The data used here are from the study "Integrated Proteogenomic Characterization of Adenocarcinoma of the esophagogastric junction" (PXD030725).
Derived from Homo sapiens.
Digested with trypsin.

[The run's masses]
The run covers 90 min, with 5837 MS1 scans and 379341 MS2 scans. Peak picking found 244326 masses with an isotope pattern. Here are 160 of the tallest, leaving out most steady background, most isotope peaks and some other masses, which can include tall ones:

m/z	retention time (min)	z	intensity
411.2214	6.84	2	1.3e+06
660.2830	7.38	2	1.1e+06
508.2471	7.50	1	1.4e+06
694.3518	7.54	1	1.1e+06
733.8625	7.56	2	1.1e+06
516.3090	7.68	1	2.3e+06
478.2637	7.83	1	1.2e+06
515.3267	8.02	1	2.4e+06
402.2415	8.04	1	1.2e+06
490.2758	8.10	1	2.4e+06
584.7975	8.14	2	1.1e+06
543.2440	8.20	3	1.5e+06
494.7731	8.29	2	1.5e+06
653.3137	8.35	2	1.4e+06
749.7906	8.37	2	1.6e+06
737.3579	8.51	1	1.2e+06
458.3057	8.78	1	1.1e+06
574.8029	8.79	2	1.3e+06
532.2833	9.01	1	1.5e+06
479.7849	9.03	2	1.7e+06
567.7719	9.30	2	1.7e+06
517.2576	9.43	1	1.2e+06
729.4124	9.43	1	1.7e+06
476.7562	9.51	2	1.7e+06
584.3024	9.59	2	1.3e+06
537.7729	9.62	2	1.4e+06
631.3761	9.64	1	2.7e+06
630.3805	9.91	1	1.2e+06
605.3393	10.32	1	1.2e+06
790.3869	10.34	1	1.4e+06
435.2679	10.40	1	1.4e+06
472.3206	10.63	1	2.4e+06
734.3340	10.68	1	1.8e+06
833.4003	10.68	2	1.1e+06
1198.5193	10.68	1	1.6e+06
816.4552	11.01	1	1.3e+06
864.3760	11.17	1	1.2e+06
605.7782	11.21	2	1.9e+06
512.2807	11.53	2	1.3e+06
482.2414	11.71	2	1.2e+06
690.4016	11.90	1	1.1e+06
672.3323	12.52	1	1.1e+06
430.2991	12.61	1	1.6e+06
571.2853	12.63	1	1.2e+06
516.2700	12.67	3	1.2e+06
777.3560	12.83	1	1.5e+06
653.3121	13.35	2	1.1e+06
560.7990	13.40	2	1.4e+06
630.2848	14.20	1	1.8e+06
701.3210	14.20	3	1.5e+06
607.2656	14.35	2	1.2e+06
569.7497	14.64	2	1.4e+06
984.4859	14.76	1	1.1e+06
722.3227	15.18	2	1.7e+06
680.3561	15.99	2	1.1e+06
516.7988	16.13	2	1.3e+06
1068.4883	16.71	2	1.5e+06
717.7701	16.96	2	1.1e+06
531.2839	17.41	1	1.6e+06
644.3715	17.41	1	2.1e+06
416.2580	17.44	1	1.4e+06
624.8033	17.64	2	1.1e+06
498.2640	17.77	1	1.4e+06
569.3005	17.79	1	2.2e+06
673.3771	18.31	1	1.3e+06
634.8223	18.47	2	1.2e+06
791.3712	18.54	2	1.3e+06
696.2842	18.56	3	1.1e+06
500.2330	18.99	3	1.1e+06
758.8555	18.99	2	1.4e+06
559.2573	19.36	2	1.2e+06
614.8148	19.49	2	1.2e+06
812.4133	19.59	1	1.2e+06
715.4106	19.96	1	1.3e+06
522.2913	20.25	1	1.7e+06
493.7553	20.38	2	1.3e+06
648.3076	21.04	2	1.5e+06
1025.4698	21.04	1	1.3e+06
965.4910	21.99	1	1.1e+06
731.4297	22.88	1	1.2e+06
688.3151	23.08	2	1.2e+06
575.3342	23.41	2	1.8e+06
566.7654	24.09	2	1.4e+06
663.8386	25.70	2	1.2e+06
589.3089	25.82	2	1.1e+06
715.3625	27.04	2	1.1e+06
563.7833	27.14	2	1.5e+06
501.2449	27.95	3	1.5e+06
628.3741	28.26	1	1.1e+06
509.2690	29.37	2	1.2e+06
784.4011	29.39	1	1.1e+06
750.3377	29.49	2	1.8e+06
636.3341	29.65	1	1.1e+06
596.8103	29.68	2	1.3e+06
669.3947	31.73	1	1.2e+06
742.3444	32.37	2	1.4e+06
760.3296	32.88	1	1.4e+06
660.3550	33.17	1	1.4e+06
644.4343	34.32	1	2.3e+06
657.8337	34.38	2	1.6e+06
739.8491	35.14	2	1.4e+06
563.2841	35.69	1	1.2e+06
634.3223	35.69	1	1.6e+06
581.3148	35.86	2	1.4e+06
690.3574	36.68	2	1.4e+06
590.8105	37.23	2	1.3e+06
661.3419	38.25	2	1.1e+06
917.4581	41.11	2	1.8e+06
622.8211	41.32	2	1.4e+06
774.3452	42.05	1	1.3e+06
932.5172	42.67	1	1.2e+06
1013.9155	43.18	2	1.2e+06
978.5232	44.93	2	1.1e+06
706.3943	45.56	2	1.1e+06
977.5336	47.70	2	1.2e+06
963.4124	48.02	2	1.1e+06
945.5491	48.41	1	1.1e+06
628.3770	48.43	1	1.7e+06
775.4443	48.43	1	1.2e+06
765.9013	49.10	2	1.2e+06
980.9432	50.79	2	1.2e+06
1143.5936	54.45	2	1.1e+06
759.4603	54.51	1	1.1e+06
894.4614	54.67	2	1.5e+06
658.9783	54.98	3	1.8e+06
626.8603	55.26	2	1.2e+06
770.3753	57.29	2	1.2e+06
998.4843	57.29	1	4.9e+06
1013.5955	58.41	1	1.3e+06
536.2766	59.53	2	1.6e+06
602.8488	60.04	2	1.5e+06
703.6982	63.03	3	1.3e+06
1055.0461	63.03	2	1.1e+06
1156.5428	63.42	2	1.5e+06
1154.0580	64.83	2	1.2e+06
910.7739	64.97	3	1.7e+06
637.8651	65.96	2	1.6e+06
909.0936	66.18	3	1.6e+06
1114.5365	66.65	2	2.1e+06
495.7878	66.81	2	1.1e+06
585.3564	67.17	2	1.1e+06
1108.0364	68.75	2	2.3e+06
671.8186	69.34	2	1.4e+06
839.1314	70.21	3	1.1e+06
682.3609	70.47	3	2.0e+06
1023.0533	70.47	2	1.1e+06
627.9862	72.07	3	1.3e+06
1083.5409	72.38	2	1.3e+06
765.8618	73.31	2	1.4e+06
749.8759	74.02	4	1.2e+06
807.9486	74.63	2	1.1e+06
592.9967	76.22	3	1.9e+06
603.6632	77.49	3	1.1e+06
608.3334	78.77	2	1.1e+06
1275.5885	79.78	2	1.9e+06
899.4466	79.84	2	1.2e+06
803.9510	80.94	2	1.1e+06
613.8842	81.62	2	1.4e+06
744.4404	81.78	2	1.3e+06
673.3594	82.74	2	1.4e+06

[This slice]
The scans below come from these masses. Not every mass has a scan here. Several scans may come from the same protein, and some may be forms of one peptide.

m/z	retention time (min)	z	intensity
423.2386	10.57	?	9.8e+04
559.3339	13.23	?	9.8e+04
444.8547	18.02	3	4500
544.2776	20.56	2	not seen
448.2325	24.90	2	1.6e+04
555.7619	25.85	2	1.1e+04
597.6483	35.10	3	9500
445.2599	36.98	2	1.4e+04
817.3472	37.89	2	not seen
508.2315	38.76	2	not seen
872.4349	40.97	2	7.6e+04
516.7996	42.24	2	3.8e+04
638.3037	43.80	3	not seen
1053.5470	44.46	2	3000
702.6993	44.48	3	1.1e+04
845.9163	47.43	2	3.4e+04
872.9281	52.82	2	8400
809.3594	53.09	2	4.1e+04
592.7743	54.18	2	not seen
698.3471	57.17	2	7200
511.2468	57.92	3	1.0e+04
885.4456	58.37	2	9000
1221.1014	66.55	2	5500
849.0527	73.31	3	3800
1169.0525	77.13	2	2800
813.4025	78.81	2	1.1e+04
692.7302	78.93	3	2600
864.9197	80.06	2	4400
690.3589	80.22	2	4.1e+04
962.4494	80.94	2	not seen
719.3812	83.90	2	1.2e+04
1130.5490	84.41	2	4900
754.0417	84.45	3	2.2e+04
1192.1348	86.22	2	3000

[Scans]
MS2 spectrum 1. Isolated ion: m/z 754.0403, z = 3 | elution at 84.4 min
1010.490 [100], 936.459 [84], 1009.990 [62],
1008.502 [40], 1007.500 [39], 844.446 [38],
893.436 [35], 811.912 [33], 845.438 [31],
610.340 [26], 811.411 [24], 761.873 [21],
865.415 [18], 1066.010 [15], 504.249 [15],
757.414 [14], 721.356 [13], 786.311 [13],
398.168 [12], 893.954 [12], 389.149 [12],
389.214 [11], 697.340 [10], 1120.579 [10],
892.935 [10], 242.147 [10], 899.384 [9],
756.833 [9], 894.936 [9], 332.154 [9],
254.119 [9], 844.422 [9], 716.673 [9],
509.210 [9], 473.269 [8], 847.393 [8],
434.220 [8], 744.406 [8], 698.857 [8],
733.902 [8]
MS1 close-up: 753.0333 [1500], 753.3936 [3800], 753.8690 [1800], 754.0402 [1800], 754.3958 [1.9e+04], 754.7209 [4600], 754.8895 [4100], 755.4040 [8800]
Proposed peptide: LQFSYVEC[+57.0215]LLYSFHQLGR
Match probability: 0.99
From: Apoptosis inhibitor 5 (API5, Q9BZZ5)
Ion assignments: 610.340 -> y5; 757.414 -> y6; 844.446 -> y7; 1007.500 -> y8; 504.249 -> y8^2; 1120.579 -> y9; 697.340 -> y11^2; 761.873 -> y12^2; 811.411 -> y13^2; 892.935 -> y14^2; 936.459 -> y15^2; 1009.990 -> y16^2; 242.147 -> b2; 389.214 -> b3; 721.356 -> b6-17; 389.149 -> int VEC[+57.0215]; 398.168 -> int FSY; 811.912 -> y13^2 M+1; 1008.502 -> y8 M+1; 1010.490 -> y16^2 M+1

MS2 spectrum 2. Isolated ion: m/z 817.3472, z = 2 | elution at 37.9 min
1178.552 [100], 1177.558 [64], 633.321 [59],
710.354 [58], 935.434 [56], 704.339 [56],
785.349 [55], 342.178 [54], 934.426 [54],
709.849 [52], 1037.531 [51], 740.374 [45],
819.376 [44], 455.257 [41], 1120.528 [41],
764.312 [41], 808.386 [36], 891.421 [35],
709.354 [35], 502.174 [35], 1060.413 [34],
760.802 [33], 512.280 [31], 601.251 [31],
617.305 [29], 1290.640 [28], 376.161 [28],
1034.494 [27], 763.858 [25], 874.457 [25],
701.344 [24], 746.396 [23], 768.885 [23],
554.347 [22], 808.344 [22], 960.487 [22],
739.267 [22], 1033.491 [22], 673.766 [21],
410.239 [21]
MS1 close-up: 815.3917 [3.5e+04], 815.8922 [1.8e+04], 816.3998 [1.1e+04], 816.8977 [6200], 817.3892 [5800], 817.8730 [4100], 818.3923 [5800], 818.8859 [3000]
Proposed peptide: LLAEM[+15.9949]SSFC[+57.0215]GDMEK
Match probability: 0.60
Runners-up: none of these, probability 0.40
From: Apoptosis inhibitor 5 (API5, Q9BZZ5), if the peptide is right
Ion assignments: 739.267 -> y6; 1060.413 -> y9; 760.802 -> y13^2; 785.349 -> parent-64^2; 808.344 -> parent-18^2

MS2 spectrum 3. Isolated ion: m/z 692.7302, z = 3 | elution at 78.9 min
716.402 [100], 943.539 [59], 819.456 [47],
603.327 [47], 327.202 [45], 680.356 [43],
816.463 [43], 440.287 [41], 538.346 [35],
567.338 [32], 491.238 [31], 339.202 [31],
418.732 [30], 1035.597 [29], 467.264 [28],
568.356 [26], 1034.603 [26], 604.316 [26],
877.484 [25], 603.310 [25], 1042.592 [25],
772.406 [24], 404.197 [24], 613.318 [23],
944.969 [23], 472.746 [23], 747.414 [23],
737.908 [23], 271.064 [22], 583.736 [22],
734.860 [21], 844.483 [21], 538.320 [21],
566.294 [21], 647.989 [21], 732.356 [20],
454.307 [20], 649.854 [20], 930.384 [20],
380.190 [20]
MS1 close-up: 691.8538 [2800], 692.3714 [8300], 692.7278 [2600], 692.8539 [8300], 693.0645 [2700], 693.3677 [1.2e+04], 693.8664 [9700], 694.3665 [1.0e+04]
Proposed peptide: VVQLQPLQQVNLILSNNR
Match probability: 0.90
From: Dual oxidase 2 (DUOX2, Q9NRD8)
Ion assignments: 603.327 -> y5; 716.402 -> y6; 943.539 -> y8; 1042.592 -> y9; 649.854 -> y11^2; 327.202 -> b3; 440.287 -> b4; 568.356 -> b5; 1034.603 -> b9; 339.202 -> int LQP; 467.264 -> int QLQP

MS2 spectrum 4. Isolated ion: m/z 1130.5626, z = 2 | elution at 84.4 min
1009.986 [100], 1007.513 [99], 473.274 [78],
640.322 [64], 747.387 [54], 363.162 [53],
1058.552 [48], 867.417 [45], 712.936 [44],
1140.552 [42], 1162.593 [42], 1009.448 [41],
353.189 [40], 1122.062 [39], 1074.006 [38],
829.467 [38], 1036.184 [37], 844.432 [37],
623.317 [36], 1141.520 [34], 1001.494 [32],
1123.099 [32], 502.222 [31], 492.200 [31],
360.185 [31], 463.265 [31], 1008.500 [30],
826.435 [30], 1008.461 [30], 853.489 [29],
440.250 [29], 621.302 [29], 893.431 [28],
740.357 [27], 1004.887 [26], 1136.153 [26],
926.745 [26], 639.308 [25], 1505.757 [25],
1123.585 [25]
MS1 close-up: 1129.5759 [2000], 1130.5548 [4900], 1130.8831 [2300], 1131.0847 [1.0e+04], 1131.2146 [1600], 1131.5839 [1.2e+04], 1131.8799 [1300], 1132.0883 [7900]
Same neutral mass as scan 1, at another charge and at about the same time. Recurring here: that scan's y7, y8 and y16^2.
Proposed peptide: LQFSYVEC[+57.0215]LLYSFHQLGR
Match probability: 0.90
From: Apoptosis inhibitor 5 (API5, Q9BZZ5)
Ion assignments: 473.274 -> y4; 844.432 -> y7; 1007.513 -> y8; 1009.986 -> y16^2; 1074.006 -> y17^2; 639.308 -> b5; 867.417 -> b7; 1140.552 -> b9; 826.435 -> y7-18; 1001.494 -> y16-17^2; 621.302 -> b5-18; 1009.448 -> b8-18; 1122.062 -> parent-17^2; 363.162 -> int QFS

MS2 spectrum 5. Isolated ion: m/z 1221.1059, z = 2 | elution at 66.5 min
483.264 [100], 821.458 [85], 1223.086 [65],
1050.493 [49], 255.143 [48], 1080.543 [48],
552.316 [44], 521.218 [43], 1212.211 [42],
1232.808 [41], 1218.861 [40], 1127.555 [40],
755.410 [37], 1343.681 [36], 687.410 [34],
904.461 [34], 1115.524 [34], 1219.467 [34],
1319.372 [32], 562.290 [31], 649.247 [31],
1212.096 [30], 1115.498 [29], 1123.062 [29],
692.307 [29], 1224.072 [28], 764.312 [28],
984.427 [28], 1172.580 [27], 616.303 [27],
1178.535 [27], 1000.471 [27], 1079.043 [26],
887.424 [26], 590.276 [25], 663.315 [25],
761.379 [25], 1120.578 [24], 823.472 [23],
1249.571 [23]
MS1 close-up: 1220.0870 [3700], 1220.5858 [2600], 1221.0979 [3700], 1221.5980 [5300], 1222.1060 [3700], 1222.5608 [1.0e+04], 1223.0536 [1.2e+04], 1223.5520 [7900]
Proposed peptide: VPANYADGVYQALEEPQLPNPR
Match probability: 0.85
Runners-up: none of these, probability 0.15
From: Dual oxidase 2 (DUOX2, Q9NRD8)
Ion assignments: 483.264 -> y4; 821.458 -> y7; 1123.062 -> y20^2; 616.303 -> b6; 887.424 -> b9; 1050.493 -> b10; 1178.535 -> b11; 1249.571 -> b12; 255.143 -> y2-17; 904.461 -> y16-18^2; 1212.096 -> parent-18^2

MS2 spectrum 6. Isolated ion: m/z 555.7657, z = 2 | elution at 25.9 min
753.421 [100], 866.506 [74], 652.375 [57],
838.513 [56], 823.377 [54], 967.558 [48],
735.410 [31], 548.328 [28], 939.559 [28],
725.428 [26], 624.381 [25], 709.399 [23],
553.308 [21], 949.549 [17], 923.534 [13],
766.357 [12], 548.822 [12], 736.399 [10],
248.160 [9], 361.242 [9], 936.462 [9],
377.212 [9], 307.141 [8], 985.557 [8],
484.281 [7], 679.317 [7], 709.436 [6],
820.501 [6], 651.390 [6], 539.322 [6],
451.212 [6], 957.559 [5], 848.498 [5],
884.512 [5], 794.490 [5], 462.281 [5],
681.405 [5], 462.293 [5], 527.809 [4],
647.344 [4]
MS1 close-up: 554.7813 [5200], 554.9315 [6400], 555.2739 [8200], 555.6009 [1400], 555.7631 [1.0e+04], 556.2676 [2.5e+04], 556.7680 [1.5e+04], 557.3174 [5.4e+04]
Proposed peptide: SSLGSQMLC[+57.0215]K
Match probability: 0.90
From: Dual oxidase 2 (DUOX2, Q9NRD8)
Ion assignments: 307.141 -> y2; 679.317 -> y5; 766.357 -> y6; 823.377 -> y7; 936.462 -> y8

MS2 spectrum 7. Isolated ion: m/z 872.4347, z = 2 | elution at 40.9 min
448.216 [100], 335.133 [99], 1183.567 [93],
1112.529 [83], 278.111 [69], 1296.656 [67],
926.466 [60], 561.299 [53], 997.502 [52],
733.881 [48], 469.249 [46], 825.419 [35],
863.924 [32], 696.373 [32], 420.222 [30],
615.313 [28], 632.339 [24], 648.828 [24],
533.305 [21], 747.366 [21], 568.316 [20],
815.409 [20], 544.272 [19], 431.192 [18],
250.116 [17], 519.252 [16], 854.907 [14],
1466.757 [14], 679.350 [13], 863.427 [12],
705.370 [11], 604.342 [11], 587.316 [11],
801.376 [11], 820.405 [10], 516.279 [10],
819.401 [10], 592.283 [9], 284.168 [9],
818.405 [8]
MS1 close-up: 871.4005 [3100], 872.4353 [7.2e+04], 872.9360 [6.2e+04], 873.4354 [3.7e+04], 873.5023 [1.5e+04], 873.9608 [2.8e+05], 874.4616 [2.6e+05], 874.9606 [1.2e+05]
Proposed peptide: NYGILADATEQVGQHK
Match probability: 0.99
From: Apoptosis inhibitor 5 (API5, Q9BZZ5)
Ion assignments: 284.168 -> y2; 469.249 -> y4; 568.316 -> y5; 696.373 -> y6; 825.419 -> y7; 926.466 -> y8; 997.502 -> y9; 1112.529 -> y10; 1183.567 -> y11; 592.283 -> y11^2; 1296.656 -> y12; 648.828 -> y12^2; 705.370 -> y13^2; 1466.757 -> y14; 733.881 -> y14^2; 815.409 -> y15^2; 278.111 -> b2; 335.133 -> b3; 448.216 -> b4; 561.299 -> b5; 632.339 -> b6; 747.366 -> b7; 818.405 -> b8; 679.350 -> y6-17; 431.192 -> b4-17; 544.272 -> b5-17; 615.313 -> b6-17; 801.376 -> b8-17; 250.116 -> a2; 420.222 -> a4; 533.305 -> a5; 604.342 -> a6; 863.427 -> parent-18^2; 863.924 -> parent-17^2

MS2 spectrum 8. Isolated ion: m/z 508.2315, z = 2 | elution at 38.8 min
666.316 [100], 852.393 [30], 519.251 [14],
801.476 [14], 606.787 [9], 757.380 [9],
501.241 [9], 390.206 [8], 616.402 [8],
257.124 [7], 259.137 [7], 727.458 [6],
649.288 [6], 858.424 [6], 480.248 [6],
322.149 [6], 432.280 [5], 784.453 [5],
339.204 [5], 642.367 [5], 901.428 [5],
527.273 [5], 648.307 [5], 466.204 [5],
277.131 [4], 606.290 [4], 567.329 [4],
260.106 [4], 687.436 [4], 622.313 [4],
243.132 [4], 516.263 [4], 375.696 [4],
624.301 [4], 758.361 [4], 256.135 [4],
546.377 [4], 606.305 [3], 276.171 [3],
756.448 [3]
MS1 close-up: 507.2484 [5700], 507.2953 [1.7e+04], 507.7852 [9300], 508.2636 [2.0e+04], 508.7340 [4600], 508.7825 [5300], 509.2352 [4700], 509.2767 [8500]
Proposed peptide: YWFENTR
Match probability: 0.99
From: Dual oxidase 2 (DUOX2, Q9NRD8) (or a close relative)
Ion assignments: 276.171 -> y2; 390.206 -> y3; 519.251 -> y4; 666.316 -> y5; 852.393 -> y6; 259.137 -> y2-17; 501.241 -> y4-18; 648.307 -> y5-18; 649.288 -> y5-17; 322.149 -> a2

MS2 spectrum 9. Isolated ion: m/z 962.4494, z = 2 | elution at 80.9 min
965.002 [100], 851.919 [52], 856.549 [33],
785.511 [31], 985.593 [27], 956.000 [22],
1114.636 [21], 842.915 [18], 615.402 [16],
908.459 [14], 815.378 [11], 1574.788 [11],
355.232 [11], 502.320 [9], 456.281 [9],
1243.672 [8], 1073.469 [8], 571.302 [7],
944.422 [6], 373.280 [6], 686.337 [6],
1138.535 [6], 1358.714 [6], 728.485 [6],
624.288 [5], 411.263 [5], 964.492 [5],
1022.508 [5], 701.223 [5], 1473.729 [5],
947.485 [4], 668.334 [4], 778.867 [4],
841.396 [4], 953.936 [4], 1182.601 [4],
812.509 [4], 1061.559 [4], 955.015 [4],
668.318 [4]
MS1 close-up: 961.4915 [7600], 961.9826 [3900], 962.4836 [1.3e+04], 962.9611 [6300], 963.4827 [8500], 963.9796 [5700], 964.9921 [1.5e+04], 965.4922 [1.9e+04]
Proposed peptide: LMFTMYDLDENGFLSK
Match probability: 0.60
Runners-up: none of these, probability 0.40
From: Dual oxidase 2 (DUOX2, Q9NRD8), if the peptide is right
Ion assignments: 1022.508 -> y9; 624.288 -> b5; 953.936 -> parent-17^2

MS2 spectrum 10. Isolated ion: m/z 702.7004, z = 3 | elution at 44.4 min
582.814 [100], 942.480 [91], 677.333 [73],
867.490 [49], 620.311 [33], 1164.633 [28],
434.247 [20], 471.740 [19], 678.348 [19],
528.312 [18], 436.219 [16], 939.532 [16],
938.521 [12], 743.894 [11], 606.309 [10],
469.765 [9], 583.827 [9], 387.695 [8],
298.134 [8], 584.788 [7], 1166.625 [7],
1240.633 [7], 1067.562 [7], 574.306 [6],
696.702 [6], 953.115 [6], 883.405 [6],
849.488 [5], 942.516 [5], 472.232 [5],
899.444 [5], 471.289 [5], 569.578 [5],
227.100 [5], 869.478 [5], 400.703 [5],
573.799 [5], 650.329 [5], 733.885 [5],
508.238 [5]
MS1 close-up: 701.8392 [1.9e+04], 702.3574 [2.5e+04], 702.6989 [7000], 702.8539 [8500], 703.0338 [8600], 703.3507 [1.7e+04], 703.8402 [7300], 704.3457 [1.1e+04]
Proposed peptide: SHPQGLGPPAPEAPELGGPGLK
Match probability: 0.90
From: Dual oxidase 2 (DUOX2, Q9NRD8)
Ion assignments: 471.289 -> y5; 528.312 -> y6; 867.490 -> y9; 434.247 -> y9^2; 938.521 -> y10; 469.765 -> y10^2; 1067.562 -> y11; 582.814 -> y12^2; 743.894 -> y16^2; 620.311 -> b6; 677.333 -> b7; 387.695 -> b8^2; 436.219 -> b9^2; 942.480 -> b10; 471.740 -> b10^2; 584.788 -> b12^2; 849.488 -> y9-18; 574.306 -> y12-17^2; 696.702 -> parent-18^3; 227.100 -> int PE

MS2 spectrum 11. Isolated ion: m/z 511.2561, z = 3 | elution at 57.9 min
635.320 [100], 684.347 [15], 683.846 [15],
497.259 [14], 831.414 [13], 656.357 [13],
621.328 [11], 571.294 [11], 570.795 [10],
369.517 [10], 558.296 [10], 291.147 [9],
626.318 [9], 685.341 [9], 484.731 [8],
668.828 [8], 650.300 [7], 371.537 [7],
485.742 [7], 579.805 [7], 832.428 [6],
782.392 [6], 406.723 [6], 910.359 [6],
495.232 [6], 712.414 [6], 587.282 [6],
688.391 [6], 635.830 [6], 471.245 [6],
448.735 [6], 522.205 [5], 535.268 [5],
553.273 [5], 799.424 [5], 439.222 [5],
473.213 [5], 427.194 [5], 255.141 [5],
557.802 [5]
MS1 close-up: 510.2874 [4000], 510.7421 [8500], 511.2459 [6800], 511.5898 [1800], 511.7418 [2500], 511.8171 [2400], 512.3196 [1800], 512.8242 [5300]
Proposed peptide: SITHFGRPPFEPF
Match probability: 0.99
From: Dual oxidase 2 (DUOX2, Q9NRD8) (or a close relative)
Ion assignments: 439.222 -> b4; 799.424 -> b7; 448.735 -> b8^2; 497.259 -> b9^2; 570.795 -> b10^2; 635.320 -> b11^2; 683.846 -> b12^2; 782.392 -> b7-17; 626.318 -> b11-18^2; 571.294 -> b10^2 M+1; 684.347 -> b12^2 M+1

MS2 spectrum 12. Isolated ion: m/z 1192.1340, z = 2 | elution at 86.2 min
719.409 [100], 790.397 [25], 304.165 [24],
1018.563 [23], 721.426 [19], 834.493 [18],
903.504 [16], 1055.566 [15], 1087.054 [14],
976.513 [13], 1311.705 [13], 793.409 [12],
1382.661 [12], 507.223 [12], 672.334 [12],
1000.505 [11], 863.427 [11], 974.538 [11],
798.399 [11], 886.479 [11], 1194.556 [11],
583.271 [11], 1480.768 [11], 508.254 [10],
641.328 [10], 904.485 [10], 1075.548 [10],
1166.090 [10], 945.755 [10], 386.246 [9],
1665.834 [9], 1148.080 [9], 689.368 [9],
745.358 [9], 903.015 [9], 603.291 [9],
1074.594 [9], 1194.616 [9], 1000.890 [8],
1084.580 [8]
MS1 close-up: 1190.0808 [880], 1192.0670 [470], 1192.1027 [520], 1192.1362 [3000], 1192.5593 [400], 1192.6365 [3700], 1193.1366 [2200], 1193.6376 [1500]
Proposed peptide: VIATYQNIAVYEWLPSFLQK
Match probability: 0.90
From: Dual oxidase 2 (DUOX2, Q9NRD8) (or a close relative)
Ion assignments: 719.409 -> y6; 1018.563 -> y8; 1480.768 -> y12; 790.397 -> b7; 903.504 -> b8; 974.538 -> b9; 886.479 -> b8-17

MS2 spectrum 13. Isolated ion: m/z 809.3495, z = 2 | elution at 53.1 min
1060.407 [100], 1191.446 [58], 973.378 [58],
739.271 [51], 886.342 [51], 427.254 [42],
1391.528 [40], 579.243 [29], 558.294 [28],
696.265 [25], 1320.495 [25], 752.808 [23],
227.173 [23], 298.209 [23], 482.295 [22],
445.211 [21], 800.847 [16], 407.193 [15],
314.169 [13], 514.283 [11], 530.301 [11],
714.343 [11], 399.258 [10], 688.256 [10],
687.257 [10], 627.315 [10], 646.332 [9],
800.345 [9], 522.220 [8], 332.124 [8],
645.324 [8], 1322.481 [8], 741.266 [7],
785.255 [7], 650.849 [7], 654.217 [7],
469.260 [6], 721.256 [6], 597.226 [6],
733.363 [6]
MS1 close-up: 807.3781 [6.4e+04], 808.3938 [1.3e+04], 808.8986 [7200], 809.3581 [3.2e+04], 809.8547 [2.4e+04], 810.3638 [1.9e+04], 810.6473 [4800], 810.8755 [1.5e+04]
Proposed peptide: LLAEMSSFC[+57.0215]GDMEK
Match probability: 0.99
From: Apoptosis inhibitor 5 (API5, Q9BZZ5)
Ion assignments: 407.193 -> y3; 522.220 -> y4; 579.243 -> y5; 739.271 -> y6; 886.342 -> y7; 973.378 -> y8; 1060.407 -> y9; 1191.446 -> y10; 1320.495 -> y11; 1391.528 -> y12; 696.265 -> y12^2; 752.808 -> y13^2; 227.173 -> b2; 298.209 -> b3; 427.254 -> b4; 558.294 -> b5; 645.324 -> b6; 721.256 -> y6-18; 687.257 -> y12-18^2; 627.315 -> b6-18; 714.343 -> b7-18; 399.258 -> a4; 530.301 -> a5; 800.345 -> parent-18^2; 800.847 -> parent-17^2; 314.169 -> int LAE; 332.124 -> int AEM; 445.211 -> int LAEM

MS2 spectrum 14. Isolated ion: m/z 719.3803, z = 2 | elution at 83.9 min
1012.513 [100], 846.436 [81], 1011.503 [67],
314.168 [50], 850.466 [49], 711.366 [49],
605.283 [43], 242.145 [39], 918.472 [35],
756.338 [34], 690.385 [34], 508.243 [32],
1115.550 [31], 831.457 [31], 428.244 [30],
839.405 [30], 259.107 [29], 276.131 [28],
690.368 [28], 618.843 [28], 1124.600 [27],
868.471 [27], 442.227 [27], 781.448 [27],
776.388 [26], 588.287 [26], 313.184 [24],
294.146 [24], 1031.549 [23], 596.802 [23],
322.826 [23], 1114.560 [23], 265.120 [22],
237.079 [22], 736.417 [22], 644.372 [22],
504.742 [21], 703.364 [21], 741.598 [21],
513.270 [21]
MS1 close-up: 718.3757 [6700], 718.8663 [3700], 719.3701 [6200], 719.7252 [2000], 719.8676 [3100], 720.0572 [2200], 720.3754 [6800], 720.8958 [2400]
Proposed peptide: AELLPSGVTYLQF
Match probability: 0.80
Runners-up: none of these, probability 0.20
From: Dual oxidase 2 (DUOX2, Q9NRD8), if the peptide is right
Ion assignments: 294.146 -> y2; 1011.503 -> y9; 1124.600 -> y10; 314.168 -> b3; 868.471 -> b9; 1031.549 -> b10; 276.131 -> y2-18; 850.466 -> b9-18; 442.227 -> int PSGVT

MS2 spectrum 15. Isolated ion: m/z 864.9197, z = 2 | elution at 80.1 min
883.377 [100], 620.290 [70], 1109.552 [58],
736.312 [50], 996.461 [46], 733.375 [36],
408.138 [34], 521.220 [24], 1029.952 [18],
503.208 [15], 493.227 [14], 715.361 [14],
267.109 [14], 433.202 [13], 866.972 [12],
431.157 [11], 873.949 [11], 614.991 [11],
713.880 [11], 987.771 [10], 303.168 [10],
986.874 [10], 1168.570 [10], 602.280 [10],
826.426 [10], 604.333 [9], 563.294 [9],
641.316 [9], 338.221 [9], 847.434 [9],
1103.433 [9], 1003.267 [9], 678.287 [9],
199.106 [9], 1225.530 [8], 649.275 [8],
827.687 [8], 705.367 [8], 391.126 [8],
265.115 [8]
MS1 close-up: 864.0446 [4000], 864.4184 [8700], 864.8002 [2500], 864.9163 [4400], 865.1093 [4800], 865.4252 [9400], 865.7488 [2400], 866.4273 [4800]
Proposed peptide: EYDLVLLFSSEEER
Match probability: 0.99
From: Dual oxidase 2 (DUOX2, Q9NRD8)
Ion assignments: 433.202 -> y3; 649.275 -> y5; 736.312 -> y6; 883.377 -> y7; 996.461 -> y8; 1109.552 -> y9; 408.138 -> b3; 521.220 -> b4; 620.290 -> b5; 733.375 -> b6; 503.208 -> b4-18; 602.280 -> b5-18; 715.361 -> b6-18; 265.115 -> a2; 493.227 -> a4

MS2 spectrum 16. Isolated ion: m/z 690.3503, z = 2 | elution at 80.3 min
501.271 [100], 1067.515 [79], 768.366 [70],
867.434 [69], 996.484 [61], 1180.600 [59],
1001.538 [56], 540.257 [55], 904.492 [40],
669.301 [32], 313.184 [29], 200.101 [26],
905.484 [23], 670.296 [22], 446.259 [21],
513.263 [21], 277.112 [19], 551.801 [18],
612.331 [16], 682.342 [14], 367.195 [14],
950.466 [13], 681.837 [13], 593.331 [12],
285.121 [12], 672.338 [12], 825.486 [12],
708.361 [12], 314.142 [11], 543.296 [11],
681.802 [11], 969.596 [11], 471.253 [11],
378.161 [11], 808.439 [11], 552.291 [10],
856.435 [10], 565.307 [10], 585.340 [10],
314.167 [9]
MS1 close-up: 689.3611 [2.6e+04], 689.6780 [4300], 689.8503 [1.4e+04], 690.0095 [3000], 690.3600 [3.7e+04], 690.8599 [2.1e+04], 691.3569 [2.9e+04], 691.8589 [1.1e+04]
Proposed peptide: AQLAEVVESMFR
Match probability: 0.99
From: Dual oxidase 2 (DUOX2, Q9NRD8) (or a close relative)
Ion assignments: 540.257 -> y4; 669.301 -> y5; 768.366 -> y6; 867.434 -> y7; 996.484 -> y8; 1067.515 -> y9; 1180.600 -> y10; 200.101 -> b2; 313.184 -> b3; 513.263 -> b5; 612.331 -> b6; 367.195 -> b4-17; 681.837 -> parent-17^2; 314.167 -> int LAE; 682.342 -> parent-17^2 M+1

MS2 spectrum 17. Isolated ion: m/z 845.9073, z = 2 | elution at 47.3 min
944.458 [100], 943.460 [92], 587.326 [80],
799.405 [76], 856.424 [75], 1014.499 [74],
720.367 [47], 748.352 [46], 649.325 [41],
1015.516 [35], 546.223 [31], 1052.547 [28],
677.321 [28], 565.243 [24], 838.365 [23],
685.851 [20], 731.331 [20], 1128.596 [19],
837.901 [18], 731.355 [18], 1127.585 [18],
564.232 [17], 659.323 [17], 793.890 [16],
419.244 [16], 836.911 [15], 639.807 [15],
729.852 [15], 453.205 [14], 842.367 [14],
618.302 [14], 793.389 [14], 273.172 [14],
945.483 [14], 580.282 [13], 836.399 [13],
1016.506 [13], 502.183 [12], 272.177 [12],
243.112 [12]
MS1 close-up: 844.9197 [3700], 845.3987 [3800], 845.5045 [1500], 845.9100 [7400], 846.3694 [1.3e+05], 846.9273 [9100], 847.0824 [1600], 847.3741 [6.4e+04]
Proposed peptide: SFSGGQLASGPDPAFPR
Match probability: 0.99
From: Dual oxidase 2 (DUOX2, Q9NRD8)
Ion assignments: 272.177 -> y2; 419.244 -> y3; 587.326 -> y5; 799.405 -> y7; 856.424 -> y8; 943.460 -> y9; 1014.499 -> y10; 1127.585 -> y11; 564.232 -> b6; 677.321 -> b7; 748.352 -> b8; 793.389 -> y16-18^2; 793.890 -> y16-17^2; 546.223 -> b6-18; 659.323 -> b7-18; 731.331 -> b8-17; 649.325 -> a7; 720.367 -> a8; 836.911 -> parent-18^2; 944.458 -> y9 M+1; 1128.596 -> y11 M+1

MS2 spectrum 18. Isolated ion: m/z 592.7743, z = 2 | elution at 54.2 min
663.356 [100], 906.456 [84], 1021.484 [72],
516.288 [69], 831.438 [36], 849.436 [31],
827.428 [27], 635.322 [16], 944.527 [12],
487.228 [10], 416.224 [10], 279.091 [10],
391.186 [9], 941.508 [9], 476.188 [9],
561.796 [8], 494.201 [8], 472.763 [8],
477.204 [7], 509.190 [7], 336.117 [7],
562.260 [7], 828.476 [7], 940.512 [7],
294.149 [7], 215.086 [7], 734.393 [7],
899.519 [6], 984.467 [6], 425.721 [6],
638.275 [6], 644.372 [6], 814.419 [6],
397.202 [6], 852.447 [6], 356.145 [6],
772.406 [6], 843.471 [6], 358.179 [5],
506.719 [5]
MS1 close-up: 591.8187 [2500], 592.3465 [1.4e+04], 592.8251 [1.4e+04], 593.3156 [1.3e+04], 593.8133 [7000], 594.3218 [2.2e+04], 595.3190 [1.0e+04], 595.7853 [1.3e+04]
Proposed peptide: YDGWFNNLR
Match probability: 0.99
From: Dual oxidase 2 (DUOX2, Q9NRD8)
Ion assignments: 516.288 -> y4; 663.356 -> y5; 849.436 -> y6; 906.456 -> y7; 1021.484 -> y8; 336.117 -> b3

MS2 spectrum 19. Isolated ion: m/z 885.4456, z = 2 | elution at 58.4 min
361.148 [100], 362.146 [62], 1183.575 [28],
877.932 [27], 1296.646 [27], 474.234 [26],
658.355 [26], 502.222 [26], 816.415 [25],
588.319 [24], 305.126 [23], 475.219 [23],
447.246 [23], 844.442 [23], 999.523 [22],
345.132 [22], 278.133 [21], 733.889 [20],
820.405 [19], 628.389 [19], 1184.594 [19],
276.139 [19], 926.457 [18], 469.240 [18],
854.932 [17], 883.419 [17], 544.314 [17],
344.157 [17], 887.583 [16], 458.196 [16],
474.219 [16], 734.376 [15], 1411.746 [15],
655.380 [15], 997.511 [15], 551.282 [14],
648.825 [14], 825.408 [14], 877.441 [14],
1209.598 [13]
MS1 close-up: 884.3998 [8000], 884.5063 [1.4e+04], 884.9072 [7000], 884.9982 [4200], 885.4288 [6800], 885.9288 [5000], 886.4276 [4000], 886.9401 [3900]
Relative to scan 7, this peptide measures about 26.02 Da heavier. Recurring here: that scan's y7, y8, y9, y11, y12, y12^2 and y14^2. Shifted by that mass: scan 7's b3 to 361.148, b4 to 474.234, b6 to 658.355.
Proposed peptide: [+26.0157]-NYGILADATEQVGQHK
Match probability: 0.90
From: Apoptosis inhibitor 5 (API5, Q9BZZ5)
Ion assignments: 825.408 -> y7; 926.457 -> y8; 997.511 -> y9; 1183.575 -> y11; 1296.646 -> y12; 648.825 -> y12^2; 733.889 -> y14^2; 361.148 -> b3; 474.234 -> b4; 658.355 -> b6; 276.139 -> a2

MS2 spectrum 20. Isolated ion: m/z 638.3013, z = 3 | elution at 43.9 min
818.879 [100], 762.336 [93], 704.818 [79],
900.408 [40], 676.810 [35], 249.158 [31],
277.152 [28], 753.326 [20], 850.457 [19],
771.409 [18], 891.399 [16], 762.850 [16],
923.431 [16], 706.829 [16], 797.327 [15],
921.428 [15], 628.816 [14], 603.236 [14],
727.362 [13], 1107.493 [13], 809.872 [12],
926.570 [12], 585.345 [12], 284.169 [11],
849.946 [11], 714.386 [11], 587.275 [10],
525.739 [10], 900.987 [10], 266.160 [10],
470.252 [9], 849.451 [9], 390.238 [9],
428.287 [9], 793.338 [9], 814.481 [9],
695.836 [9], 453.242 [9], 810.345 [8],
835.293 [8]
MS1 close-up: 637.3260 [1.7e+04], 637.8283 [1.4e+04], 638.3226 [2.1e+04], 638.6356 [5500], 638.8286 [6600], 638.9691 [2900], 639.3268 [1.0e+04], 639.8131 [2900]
Proposed peptide: LYLDGPFGEGHQEWHK
Match probability: 0.99
From: Dual oxidase 2 (DUOX2, Q9NRD8) (or a close relative)
Ion assignments: 284.169 -> y2; 470.252 -> y3; 727.362 -> y5; 921.428 -> y7; 525.739 -> y8^2; 1107.493 -> y9; 704.818 -> y12^2; 762.336 -> y13^2; 818.879 -> y14^2; 900.408 -> y15^2; 277.152 -> b2; 390.238 -> b3; 266.160 -> y2-18; 753.326 -> y13-18^2; 809.872 -> y14-18^2; 891.399 -> y15-18^2; 249.158 -> a2

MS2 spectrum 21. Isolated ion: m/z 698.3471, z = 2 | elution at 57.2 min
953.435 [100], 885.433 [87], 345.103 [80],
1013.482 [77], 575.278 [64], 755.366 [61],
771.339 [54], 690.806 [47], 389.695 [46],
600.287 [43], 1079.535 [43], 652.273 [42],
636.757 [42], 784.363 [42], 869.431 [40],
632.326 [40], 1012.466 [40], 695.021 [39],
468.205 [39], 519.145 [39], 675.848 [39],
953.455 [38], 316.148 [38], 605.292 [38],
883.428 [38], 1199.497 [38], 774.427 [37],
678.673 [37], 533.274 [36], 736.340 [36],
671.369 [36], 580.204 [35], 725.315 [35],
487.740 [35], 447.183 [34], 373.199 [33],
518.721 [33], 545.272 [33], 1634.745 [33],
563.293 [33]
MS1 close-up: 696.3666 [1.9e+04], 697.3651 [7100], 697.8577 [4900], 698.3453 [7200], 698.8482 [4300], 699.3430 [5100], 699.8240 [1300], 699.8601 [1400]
Compared with scan 16, the neutral mass is about 15.99 Da heavier. Moved by the same mass: scan 16's y6 to 784.363, y7 to 883.428, y8 to 1012.466.
Proposed peptide: AQLAEVVESM[+15.9949]FR
Match probability: 0.90
From: Dual oxidase 2 (DUOX2, Q9NRD8) (or a close relative)
Ion assignments: 784.363 -> y6; 883.428 -> y7; 1012.466 -> y8

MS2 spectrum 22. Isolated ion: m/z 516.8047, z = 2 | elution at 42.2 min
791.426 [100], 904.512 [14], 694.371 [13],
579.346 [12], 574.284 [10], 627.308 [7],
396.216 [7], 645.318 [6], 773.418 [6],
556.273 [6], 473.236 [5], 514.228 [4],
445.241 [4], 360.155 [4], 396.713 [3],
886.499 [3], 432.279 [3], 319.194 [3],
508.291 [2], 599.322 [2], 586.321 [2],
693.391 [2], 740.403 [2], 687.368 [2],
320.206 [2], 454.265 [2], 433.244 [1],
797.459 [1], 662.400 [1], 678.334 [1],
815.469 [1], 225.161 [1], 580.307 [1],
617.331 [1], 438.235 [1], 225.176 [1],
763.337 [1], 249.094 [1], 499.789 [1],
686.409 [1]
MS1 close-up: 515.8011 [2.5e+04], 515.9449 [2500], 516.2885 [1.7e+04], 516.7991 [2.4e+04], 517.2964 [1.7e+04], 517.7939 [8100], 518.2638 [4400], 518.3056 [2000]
Proposed peptide: KLPDFLTAK
Match probability: 0.99
From: Apoptosis inhibitor 5 (API5, Q9BZZ5)
Ion assignments: 319.194 -> y3; 432.279 -> y4; 579.346 -> y5; 694.371 -> y6; 791.426 -> y7; 396.216 -> y7^2; 904.512 -> y8; 454.265 -> b4; 815.469 -> b7; 886.499 -> b8; 773.418 -> y7-18; 225.161 -> b2-17; 797.459 -> b7-18; 508.291 -> parent-17^2; 360.155 -> int PDF; 433.244 -> int FLTA; 473.236 -> int LPDF; 574.284 -> int PDFLT; 645.318 -> int PDFLTA

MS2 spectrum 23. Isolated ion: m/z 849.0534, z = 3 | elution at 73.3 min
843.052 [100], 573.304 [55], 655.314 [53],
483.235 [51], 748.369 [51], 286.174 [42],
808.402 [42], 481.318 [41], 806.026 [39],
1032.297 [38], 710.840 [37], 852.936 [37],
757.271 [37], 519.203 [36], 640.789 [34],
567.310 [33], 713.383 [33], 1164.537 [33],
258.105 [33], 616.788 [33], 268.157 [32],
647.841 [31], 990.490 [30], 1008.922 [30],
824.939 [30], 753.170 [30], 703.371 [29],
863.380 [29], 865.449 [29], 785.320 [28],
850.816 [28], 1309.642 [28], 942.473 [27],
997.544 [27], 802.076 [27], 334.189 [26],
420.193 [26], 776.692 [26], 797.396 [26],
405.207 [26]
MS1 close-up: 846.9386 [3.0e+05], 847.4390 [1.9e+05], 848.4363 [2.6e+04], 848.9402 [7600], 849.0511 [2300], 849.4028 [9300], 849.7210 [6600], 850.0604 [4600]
Proposed peptide: ESGFQDKEELTWEDFHFMLR as its M+1 isotope
Match probability: 0.45
Runners-up: none of these, probability 0.55
From: Dual oxidase 2 (DUOX2, Q9NRD8) (or a close relative), if the peptide is right
Ion assignments: 703.371 -> y5; 483.235 -> y7^2; 640.789 -> y9^2; 1164.537 -> y18^2; 776.692 -> y18^3; 843.052 -> parent-17^3

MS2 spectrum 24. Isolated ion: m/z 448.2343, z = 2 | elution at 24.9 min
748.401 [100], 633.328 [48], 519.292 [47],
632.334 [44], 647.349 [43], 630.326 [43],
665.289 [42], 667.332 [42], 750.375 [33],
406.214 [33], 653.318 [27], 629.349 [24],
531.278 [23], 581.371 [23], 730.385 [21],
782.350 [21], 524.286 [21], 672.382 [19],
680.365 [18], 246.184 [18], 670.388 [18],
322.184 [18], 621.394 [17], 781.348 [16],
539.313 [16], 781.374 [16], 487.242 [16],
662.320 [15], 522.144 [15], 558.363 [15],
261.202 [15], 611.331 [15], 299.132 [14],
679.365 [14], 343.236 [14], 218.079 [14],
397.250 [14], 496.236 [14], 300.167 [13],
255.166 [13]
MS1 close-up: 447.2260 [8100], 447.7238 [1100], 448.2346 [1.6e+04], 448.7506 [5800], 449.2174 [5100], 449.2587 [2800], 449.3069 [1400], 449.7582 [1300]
Proposed peptide: FTQLC[+57.0215]VK
Match probability: 0.99
From: Dual oxidase 2 (DUOX2, Q9NRD8) (or a close relative)
Ion assignments: 246.184 -> y2; 406.214 -> y3; 519.292 -> y4; 647.349 -> y5; 748.401 -> y6; 630.326 -> y5-17; 730.385 -> y6-18

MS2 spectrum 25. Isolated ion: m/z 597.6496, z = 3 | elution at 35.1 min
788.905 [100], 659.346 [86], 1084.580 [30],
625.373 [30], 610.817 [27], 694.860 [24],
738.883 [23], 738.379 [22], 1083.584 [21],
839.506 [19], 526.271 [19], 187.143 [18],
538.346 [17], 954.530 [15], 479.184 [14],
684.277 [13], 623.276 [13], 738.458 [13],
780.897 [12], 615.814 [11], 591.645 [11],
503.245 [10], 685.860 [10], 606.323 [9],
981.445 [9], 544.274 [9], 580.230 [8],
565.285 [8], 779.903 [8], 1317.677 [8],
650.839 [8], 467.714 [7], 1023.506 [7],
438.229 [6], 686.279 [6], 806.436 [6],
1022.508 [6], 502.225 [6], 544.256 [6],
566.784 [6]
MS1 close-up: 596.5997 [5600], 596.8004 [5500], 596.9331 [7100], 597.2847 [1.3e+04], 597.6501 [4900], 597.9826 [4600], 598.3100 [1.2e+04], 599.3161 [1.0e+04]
Proposed peptide: TLTSAPHEDTLSLHIR
Match probability: 0.99
From: Dual oxidase 2 (DUOX2, Q9NRD8) (or a close relative)
Ion assignments: 538.346 -> y4; 625.373 -> y5; 738.458 -> y6; 839.506 -> y7; 954.530 -> y8; 1083.584 -> y9; 610.817 -> y10^2; 1317.677 -> y11; 659.346 -> y11^2; 694.860 -> y12^2; 738.379 -> y13^2; 788.905 -> y14^2; 526.271 -> y14^3; 650.839 -> y11-17^2; 685.860 -> y12-18^2; 779.903 -> y14-18^2; 467.714 -> b9-18^2; 187.143 -> a2; 591.645 -> parent-18^3; 479.184 -> int PHED; 580.230 -> int PHEDT; 738.883 -> y13^2 M+1

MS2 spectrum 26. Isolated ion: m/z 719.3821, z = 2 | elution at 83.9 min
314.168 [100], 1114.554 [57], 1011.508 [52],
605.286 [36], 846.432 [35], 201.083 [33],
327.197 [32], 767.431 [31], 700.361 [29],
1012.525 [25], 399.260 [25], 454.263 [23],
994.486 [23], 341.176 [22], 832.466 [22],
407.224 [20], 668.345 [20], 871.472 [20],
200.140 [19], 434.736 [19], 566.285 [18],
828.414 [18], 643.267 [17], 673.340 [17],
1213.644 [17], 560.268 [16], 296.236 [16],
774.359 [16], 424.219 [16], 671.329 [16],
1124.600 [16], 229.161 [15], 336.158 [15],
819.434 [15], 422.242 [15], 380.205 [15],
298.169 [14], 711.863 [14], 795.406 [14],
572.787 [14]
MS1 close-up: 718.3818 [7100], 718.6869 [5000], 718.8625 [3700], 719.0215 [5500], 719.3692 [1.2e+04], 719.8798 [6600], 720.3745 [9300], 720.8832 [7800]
Proposed peptide: AELLPSGVTYLQF
Match probability: 0.65
Runners-up: none of these, probability 0.35
From: Dual oxidase 2 (DUOX2, Q9NRD8), if the peptide is right
Ion assignments: 407.224 -> y3; 671.329 -> y5; 1011.508 -> y9; 1124.600 -> y10; 201.083 -> b2; 314.168 -> b3; 668.345 -> b7; 767.431 -> b8; 994.486 -> y9-17; 605.286 -> int PSGVTY

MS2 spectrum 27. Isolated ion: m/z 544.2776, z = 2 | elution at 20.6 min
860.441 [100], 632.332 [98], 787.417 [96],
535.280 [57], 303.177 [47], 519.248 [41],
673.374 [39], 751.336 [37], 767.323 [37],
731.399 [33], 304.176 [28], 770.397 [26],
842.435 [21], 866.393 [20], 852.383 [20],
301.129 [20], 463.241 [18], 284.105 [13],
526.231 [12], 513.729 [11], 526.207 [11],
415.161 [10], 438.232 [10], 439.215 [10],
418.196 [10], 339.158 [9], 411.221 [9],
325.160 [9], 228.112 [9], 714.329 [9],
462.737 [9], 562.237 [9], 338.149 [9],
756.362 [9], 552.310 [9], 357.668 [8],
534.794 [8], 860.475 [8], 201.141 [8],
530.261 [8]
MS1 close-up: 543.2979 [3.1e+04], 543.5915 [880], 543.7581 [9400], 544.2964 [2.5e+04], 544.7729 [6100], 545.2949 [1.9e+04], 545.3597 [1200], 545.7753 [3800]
Proposed peptide: YHNLWAQR
Match probability: 0.98
From: Dual oxidase 2 (DUOX2, Q9NRD8) (or a close relative)
Ion assignments: 303.177 -> y2; 673.374 -> y5; 787.417 -> y6; 462.737 -> y7^2; 301.129 -> b2; 714.329 -> b5; 357.668 -> b5^2; 770.397 -> y6-17

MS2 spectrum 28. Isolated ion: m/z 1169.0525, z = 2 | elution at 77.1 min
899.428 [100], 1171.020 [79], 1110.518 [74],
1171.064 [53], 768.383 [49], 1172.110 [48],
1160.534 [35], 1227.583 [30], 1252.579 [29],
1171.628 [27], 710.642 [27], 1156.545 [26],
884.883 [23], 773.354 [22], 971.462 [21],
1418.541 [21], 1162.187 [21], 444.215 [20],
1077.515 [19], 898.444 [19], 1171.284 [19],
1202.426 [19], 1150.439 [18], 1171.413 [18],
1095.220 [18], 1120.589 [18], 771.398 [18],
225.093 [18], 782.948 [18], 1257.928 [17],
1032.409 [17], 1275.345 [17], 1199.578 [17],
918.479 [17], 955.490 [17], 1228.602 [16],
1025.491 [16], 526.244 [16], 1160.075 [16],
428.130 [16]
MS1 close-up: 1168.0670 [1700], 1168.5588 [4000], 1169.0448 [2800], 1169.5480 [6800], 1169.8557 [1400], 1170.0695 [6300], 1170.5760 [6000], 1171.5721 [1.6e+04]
Proposed peptide: DSQNPLLMWAAPDPATGQN[+0.9840]GPR
Match probability: 0.25
Runners-up: DSQNPLLMWAAPDPATGQNGPR[+0.9840], probability 0.15; none of these, probability 0.60
Localization is not certain.
From: Dual oxidase 2 (DUOX2, Q9NRD8) (or a close relative), if the peptide is right
Ion assignments (best match): 444.215 -> y4; 898.444 -> y9; 1110.518 -> y11; 1252.579 -> y13; 768.383 -> b7; 899.428 -> b8; 1156.545 -> b10; 1227.583 -> b11; 1160.534 -> parent-17^2

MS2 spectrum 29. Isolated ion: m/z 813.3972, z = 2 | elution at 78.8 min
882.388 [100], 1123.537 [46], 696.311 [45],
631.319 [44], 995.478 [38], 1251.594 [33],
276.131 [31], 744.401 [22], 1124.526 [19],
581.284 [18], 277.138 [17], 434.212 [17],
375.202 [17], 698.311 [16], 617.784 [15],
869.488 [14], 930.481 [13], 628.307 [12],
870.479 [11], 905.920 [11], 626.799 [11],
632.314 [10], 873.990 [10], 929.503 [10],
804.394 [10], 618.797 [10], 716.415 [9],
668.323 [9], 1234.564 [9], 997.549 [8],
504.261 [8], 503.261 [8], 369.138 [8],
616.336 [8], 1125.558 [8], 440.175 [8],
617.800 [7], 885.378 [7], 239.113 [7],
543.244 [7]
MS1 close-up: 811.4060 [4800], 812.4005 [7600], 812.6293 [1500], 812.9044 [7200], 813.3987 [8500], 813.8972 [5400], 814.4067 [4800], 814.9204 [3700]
Proposed peptide: GAFVQQLWDFC[+57.0215]VR
Match probability: 0.99
From: Dual oxidase 2 (DUOX2, Q9NRD8)
Ion assignments: 434.212 -> y3; 581.284 -> y4; 696.311 -> y5; 882.388 -> y6; 995.478 -> y7; 1123.537 -> y8; 1251.594 -> y9; 276.131 -> b3; 375.202 -> b4; 503.261 -> b5; 631.319 -> b6; 744.401 -> b7; 930.481 -> b8; 1234.564 -> y9-17; 617.784 -> y9-17^2; 804.394 -> parent-18^2

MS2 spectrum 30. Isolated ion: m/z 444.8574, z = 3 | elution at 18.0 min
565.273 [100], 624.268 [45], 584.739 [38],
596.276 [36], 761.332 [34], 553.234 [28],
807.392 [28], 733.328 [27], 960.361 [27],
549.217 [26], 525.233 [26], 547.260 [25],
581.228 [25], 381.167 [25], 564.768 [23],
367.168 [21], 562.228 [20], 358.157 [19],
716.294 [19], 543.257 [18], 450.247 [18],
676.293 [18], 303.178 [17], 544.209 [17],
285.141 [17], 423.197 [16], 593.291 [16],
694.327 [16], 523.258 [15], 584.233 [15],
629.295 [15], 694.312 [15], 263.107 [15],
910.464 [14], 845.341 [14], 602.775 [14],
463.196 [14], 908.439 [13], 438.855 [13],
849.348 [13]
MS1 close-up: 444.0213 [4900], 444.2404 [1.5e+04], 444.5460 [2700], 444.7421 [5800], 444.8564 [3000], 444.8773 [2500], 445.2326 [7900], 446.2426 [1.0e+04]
Proposed peptide: AHFMHHYENF
Match probability: 0.75
Runners-up: none of these, probability 0.25
From: Dual oxidase 2 (DUOX2, Q9NRD8), if the peptide is right
Ion assignments: 624.268 -> b5; 761.332 -> b6; 381.167 -> b6^2; 584.233 -> b9^2; 263.107 -> y2-17; 960.361 -> y7-17; 596.276 -> a5; 438.855 -> parent-18^3

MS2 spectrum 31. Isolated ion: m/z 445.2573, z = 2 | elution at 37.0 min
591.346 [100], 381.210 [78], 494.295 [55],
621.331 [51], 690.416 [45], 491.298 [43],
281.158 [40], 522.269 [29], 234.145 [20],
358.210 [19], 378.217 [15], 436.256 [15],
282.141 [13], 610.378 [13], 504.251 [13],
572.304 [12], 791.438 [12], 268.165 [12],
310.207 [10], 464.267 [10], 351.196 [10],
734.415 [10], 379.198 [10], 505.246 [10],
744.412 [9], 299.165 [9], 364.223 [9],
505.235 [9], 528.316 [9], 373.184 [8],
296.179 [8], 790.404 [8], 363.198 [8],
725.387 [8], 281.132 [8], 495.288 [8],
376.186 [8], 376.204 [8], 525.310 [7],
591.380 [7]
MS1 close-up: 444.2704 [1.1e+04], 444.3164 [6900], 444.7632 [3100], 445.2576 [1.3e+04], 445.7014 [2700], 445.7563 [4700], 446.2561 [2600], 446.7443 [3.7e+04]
Proposed peptide: QAVPLFSK
Match probability: 0.99
From: Apoptosis inhibitor 5 (API5, Q9BZZ5)
Ion assignments: 234.145 -> y2; 381.210 -> y3; 494.295 -> y4; 591.346 -> y5; 296.179 -> y5^2; 690.416 -> y6; 363.198 -> y3-18; 281.158 -> b3-18; 282.141 -> b3-17; 378.217 -> b4-18; 379.198 -> b4-17; 491.298 -> b5-18; 725.387 -> b7-18; 436.256 -> parent-18^2; 268.165 -> int AVP; 358.210 -> int PLF

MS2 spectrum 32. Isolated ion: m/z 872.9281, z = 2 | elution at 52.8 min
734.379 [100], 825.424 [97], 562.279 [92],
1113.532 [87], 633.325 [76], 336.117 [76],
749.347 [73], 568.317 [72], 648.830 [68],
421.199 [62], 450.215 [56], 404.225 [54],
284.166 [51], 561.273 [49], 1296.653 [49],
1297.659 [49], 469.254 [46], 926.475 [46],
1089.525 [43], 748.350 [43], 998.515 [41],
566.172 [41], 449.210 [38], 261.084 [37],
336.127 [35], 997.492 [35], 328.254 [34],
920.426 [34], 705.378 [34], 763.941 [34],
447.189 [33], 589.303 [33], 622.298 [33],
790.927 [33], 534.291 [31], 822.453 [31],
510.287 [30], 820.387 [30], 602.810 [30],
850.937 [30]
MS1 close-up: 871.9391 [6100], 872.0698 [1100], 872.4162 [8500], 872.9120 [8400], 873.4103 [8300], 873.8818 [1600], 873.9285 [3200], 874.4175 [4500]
Against scan 7, this peptide measures about 0.99 Da heavier. Recurring here: scan 7's y4, y5, y7, y8, y9, y12, y12^2 and y13^2. Shifted by that mass: that scan's b3 to 336.117, b4 to 449.210, b5 to 562.279, b6 to 633.325, b7 to 748.350.
Proposed peptide: N[+0.9840]YGILADATEQVGQHK
Match probability: 0.90
From: Apoptosis inhibitor 5 (API5, Q9BZZ5)
Ion assignments: 284.166 -> y2; 469.254 -> y4; 568.317 -> y5; 825.424 -> y7; 926.475 -> y8; 997.492 -> y9; 1296.653 -> y12; 648.830 -> y12^2; 705.378 -> y13^2; 336.117 -> b3; 449.210 -> b4; 562.279 -> b5; 633.325 -> b6; 748.350 -> b7; 920.426 -> b9; 261.084 -> b2-18; 534.291 -> a5; 1297.659 -> y12 M+1

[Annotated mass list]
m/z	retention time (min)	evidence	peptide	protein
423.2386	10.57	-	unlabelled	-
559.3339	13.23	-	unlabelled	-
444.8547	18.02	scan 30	AHFMHHYENF (uncertain)	DUOX2, if the peptide is right
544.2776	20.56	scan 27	YHNLWAQR	DUOX2 (or a close relative)
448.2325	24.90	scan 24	FTQLC[+57.0215]VK	DUOX2 (or a close relative)
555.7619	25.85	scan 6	SSLGSQMLC[+57.0215]K	DUOX2
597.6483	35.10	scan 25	TLTSAPHEDTLSLHIR	DUOX2 (or a close relative)
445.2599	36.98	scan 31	QAVPLFSK	API5
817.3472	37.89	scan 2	LLAEM[+15.9949]SSFC[+57.0215]GDMEK (uncertain)	API5, if the peptide is right
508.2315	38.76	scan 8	YWFENTR	DUOX2 (or a close relative)
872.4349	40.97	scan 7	NYGILADATEQVGQHK	API5
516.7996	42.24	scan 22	KLPDFLTAK	API5
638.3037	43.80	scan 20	LYLDGPFGEGHQEWHK	DUOX2 (or a close relative)
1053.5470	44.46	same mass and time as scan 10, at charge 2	SHPQGLGPPAPEAPELGGPGLK	DUOX2
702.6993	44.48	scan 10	SHPQGLGPPAPEAPELGGPGLK	DUOX2
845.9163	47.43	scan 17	SFSGGQLASGPDPAFPR	DUOX2
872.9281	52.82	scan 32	N[+0.9840]YGILADATEQVGQHK	API5
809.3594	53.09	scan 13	LLAEMSSFC[+57.0215]GDMEK	API5
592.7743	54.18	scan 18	YDGWFNNLR	DUOX2
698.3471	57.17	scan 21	AQLAEVVESM[+15.9949]FR	DUOX2 (or a close relative)
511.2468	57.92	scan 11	SITHFGRPPFEPF	DUOX2 (or a close relative)
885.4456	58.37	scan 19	[+26.0157]-NYGILADATEQVGQHK	API5
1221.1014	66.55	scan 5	VPANYADGVYQALEEPQLPNPR	DUOX2
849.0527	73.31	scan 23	ESGFQDKEELTWEDFHFMLR as its M+1 isotope (only a guess)	DUOX2 (or a close relative), if the peptide is right
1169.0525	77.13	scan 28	DSQNPLLMWAAPDPATGQN[+0.9840]GPR (only a guess)	DUOX2 (or a close relative), if the peptide is right
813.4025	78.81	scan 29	GAFVQQLWDFC[+57.0215]VR	DUOX2
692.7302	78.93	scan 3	VVQLQPLQQVNLILSNNR	DUOX2
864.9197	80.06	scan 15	EYDLVLLFSSEEER	DUOX2
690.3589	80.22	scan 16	AQLAEVVESMFR	DUOX2 (or a close relative)
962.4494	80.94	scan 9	LMFTMYDLDENGFLSK (uncertain)	DUOX2, if the peptide is right
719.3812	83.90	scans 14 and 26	AELLPSGVTYLQF (uncertain)	DUOX2, if the peptide is right
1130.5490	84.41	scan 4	LQFSYVEC[+57.0215]LLYSFHQLGR	API5
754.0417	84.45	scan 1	LQFSYVEC[+57.0215]LLYSFHQLGR	API5
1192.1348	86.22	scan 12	VIATYQNIAVYEWLPSFLQK	DUOX2 (or a close relative)

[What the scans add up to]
- Scans 1, 4, 7, 13, 19, 22, 31 and 32: 5 peptides of Apoptosis inhibitor 5 (API5, Q9BZZ5). These scans cover residues 10-25, 244-251, 289-302 and 338-364 of its 524 residues. Scan 2 may belong here too.
- Scans 3, 5, 6, 8, 10, 11, 12, 15, 16, 17, 18, 20, 21, 24, 25, 27 and 29: 16 peptides of Dual oxidase 2 (DUOX2, Q9NRD8). These scans cover residues 38-46, 61-82, 197-213, 261-268, 289-308, 517-523, 684-701, 713-739, 898-909, 937-943, 975-996, 1319-1334, 1361-1376, 1403-1412 and 1486-1498 of its 1548 residues. 8 of the peptides could also come from a close relative. Scans 9, 14, 23, 26, 28 and 30 may belong here too.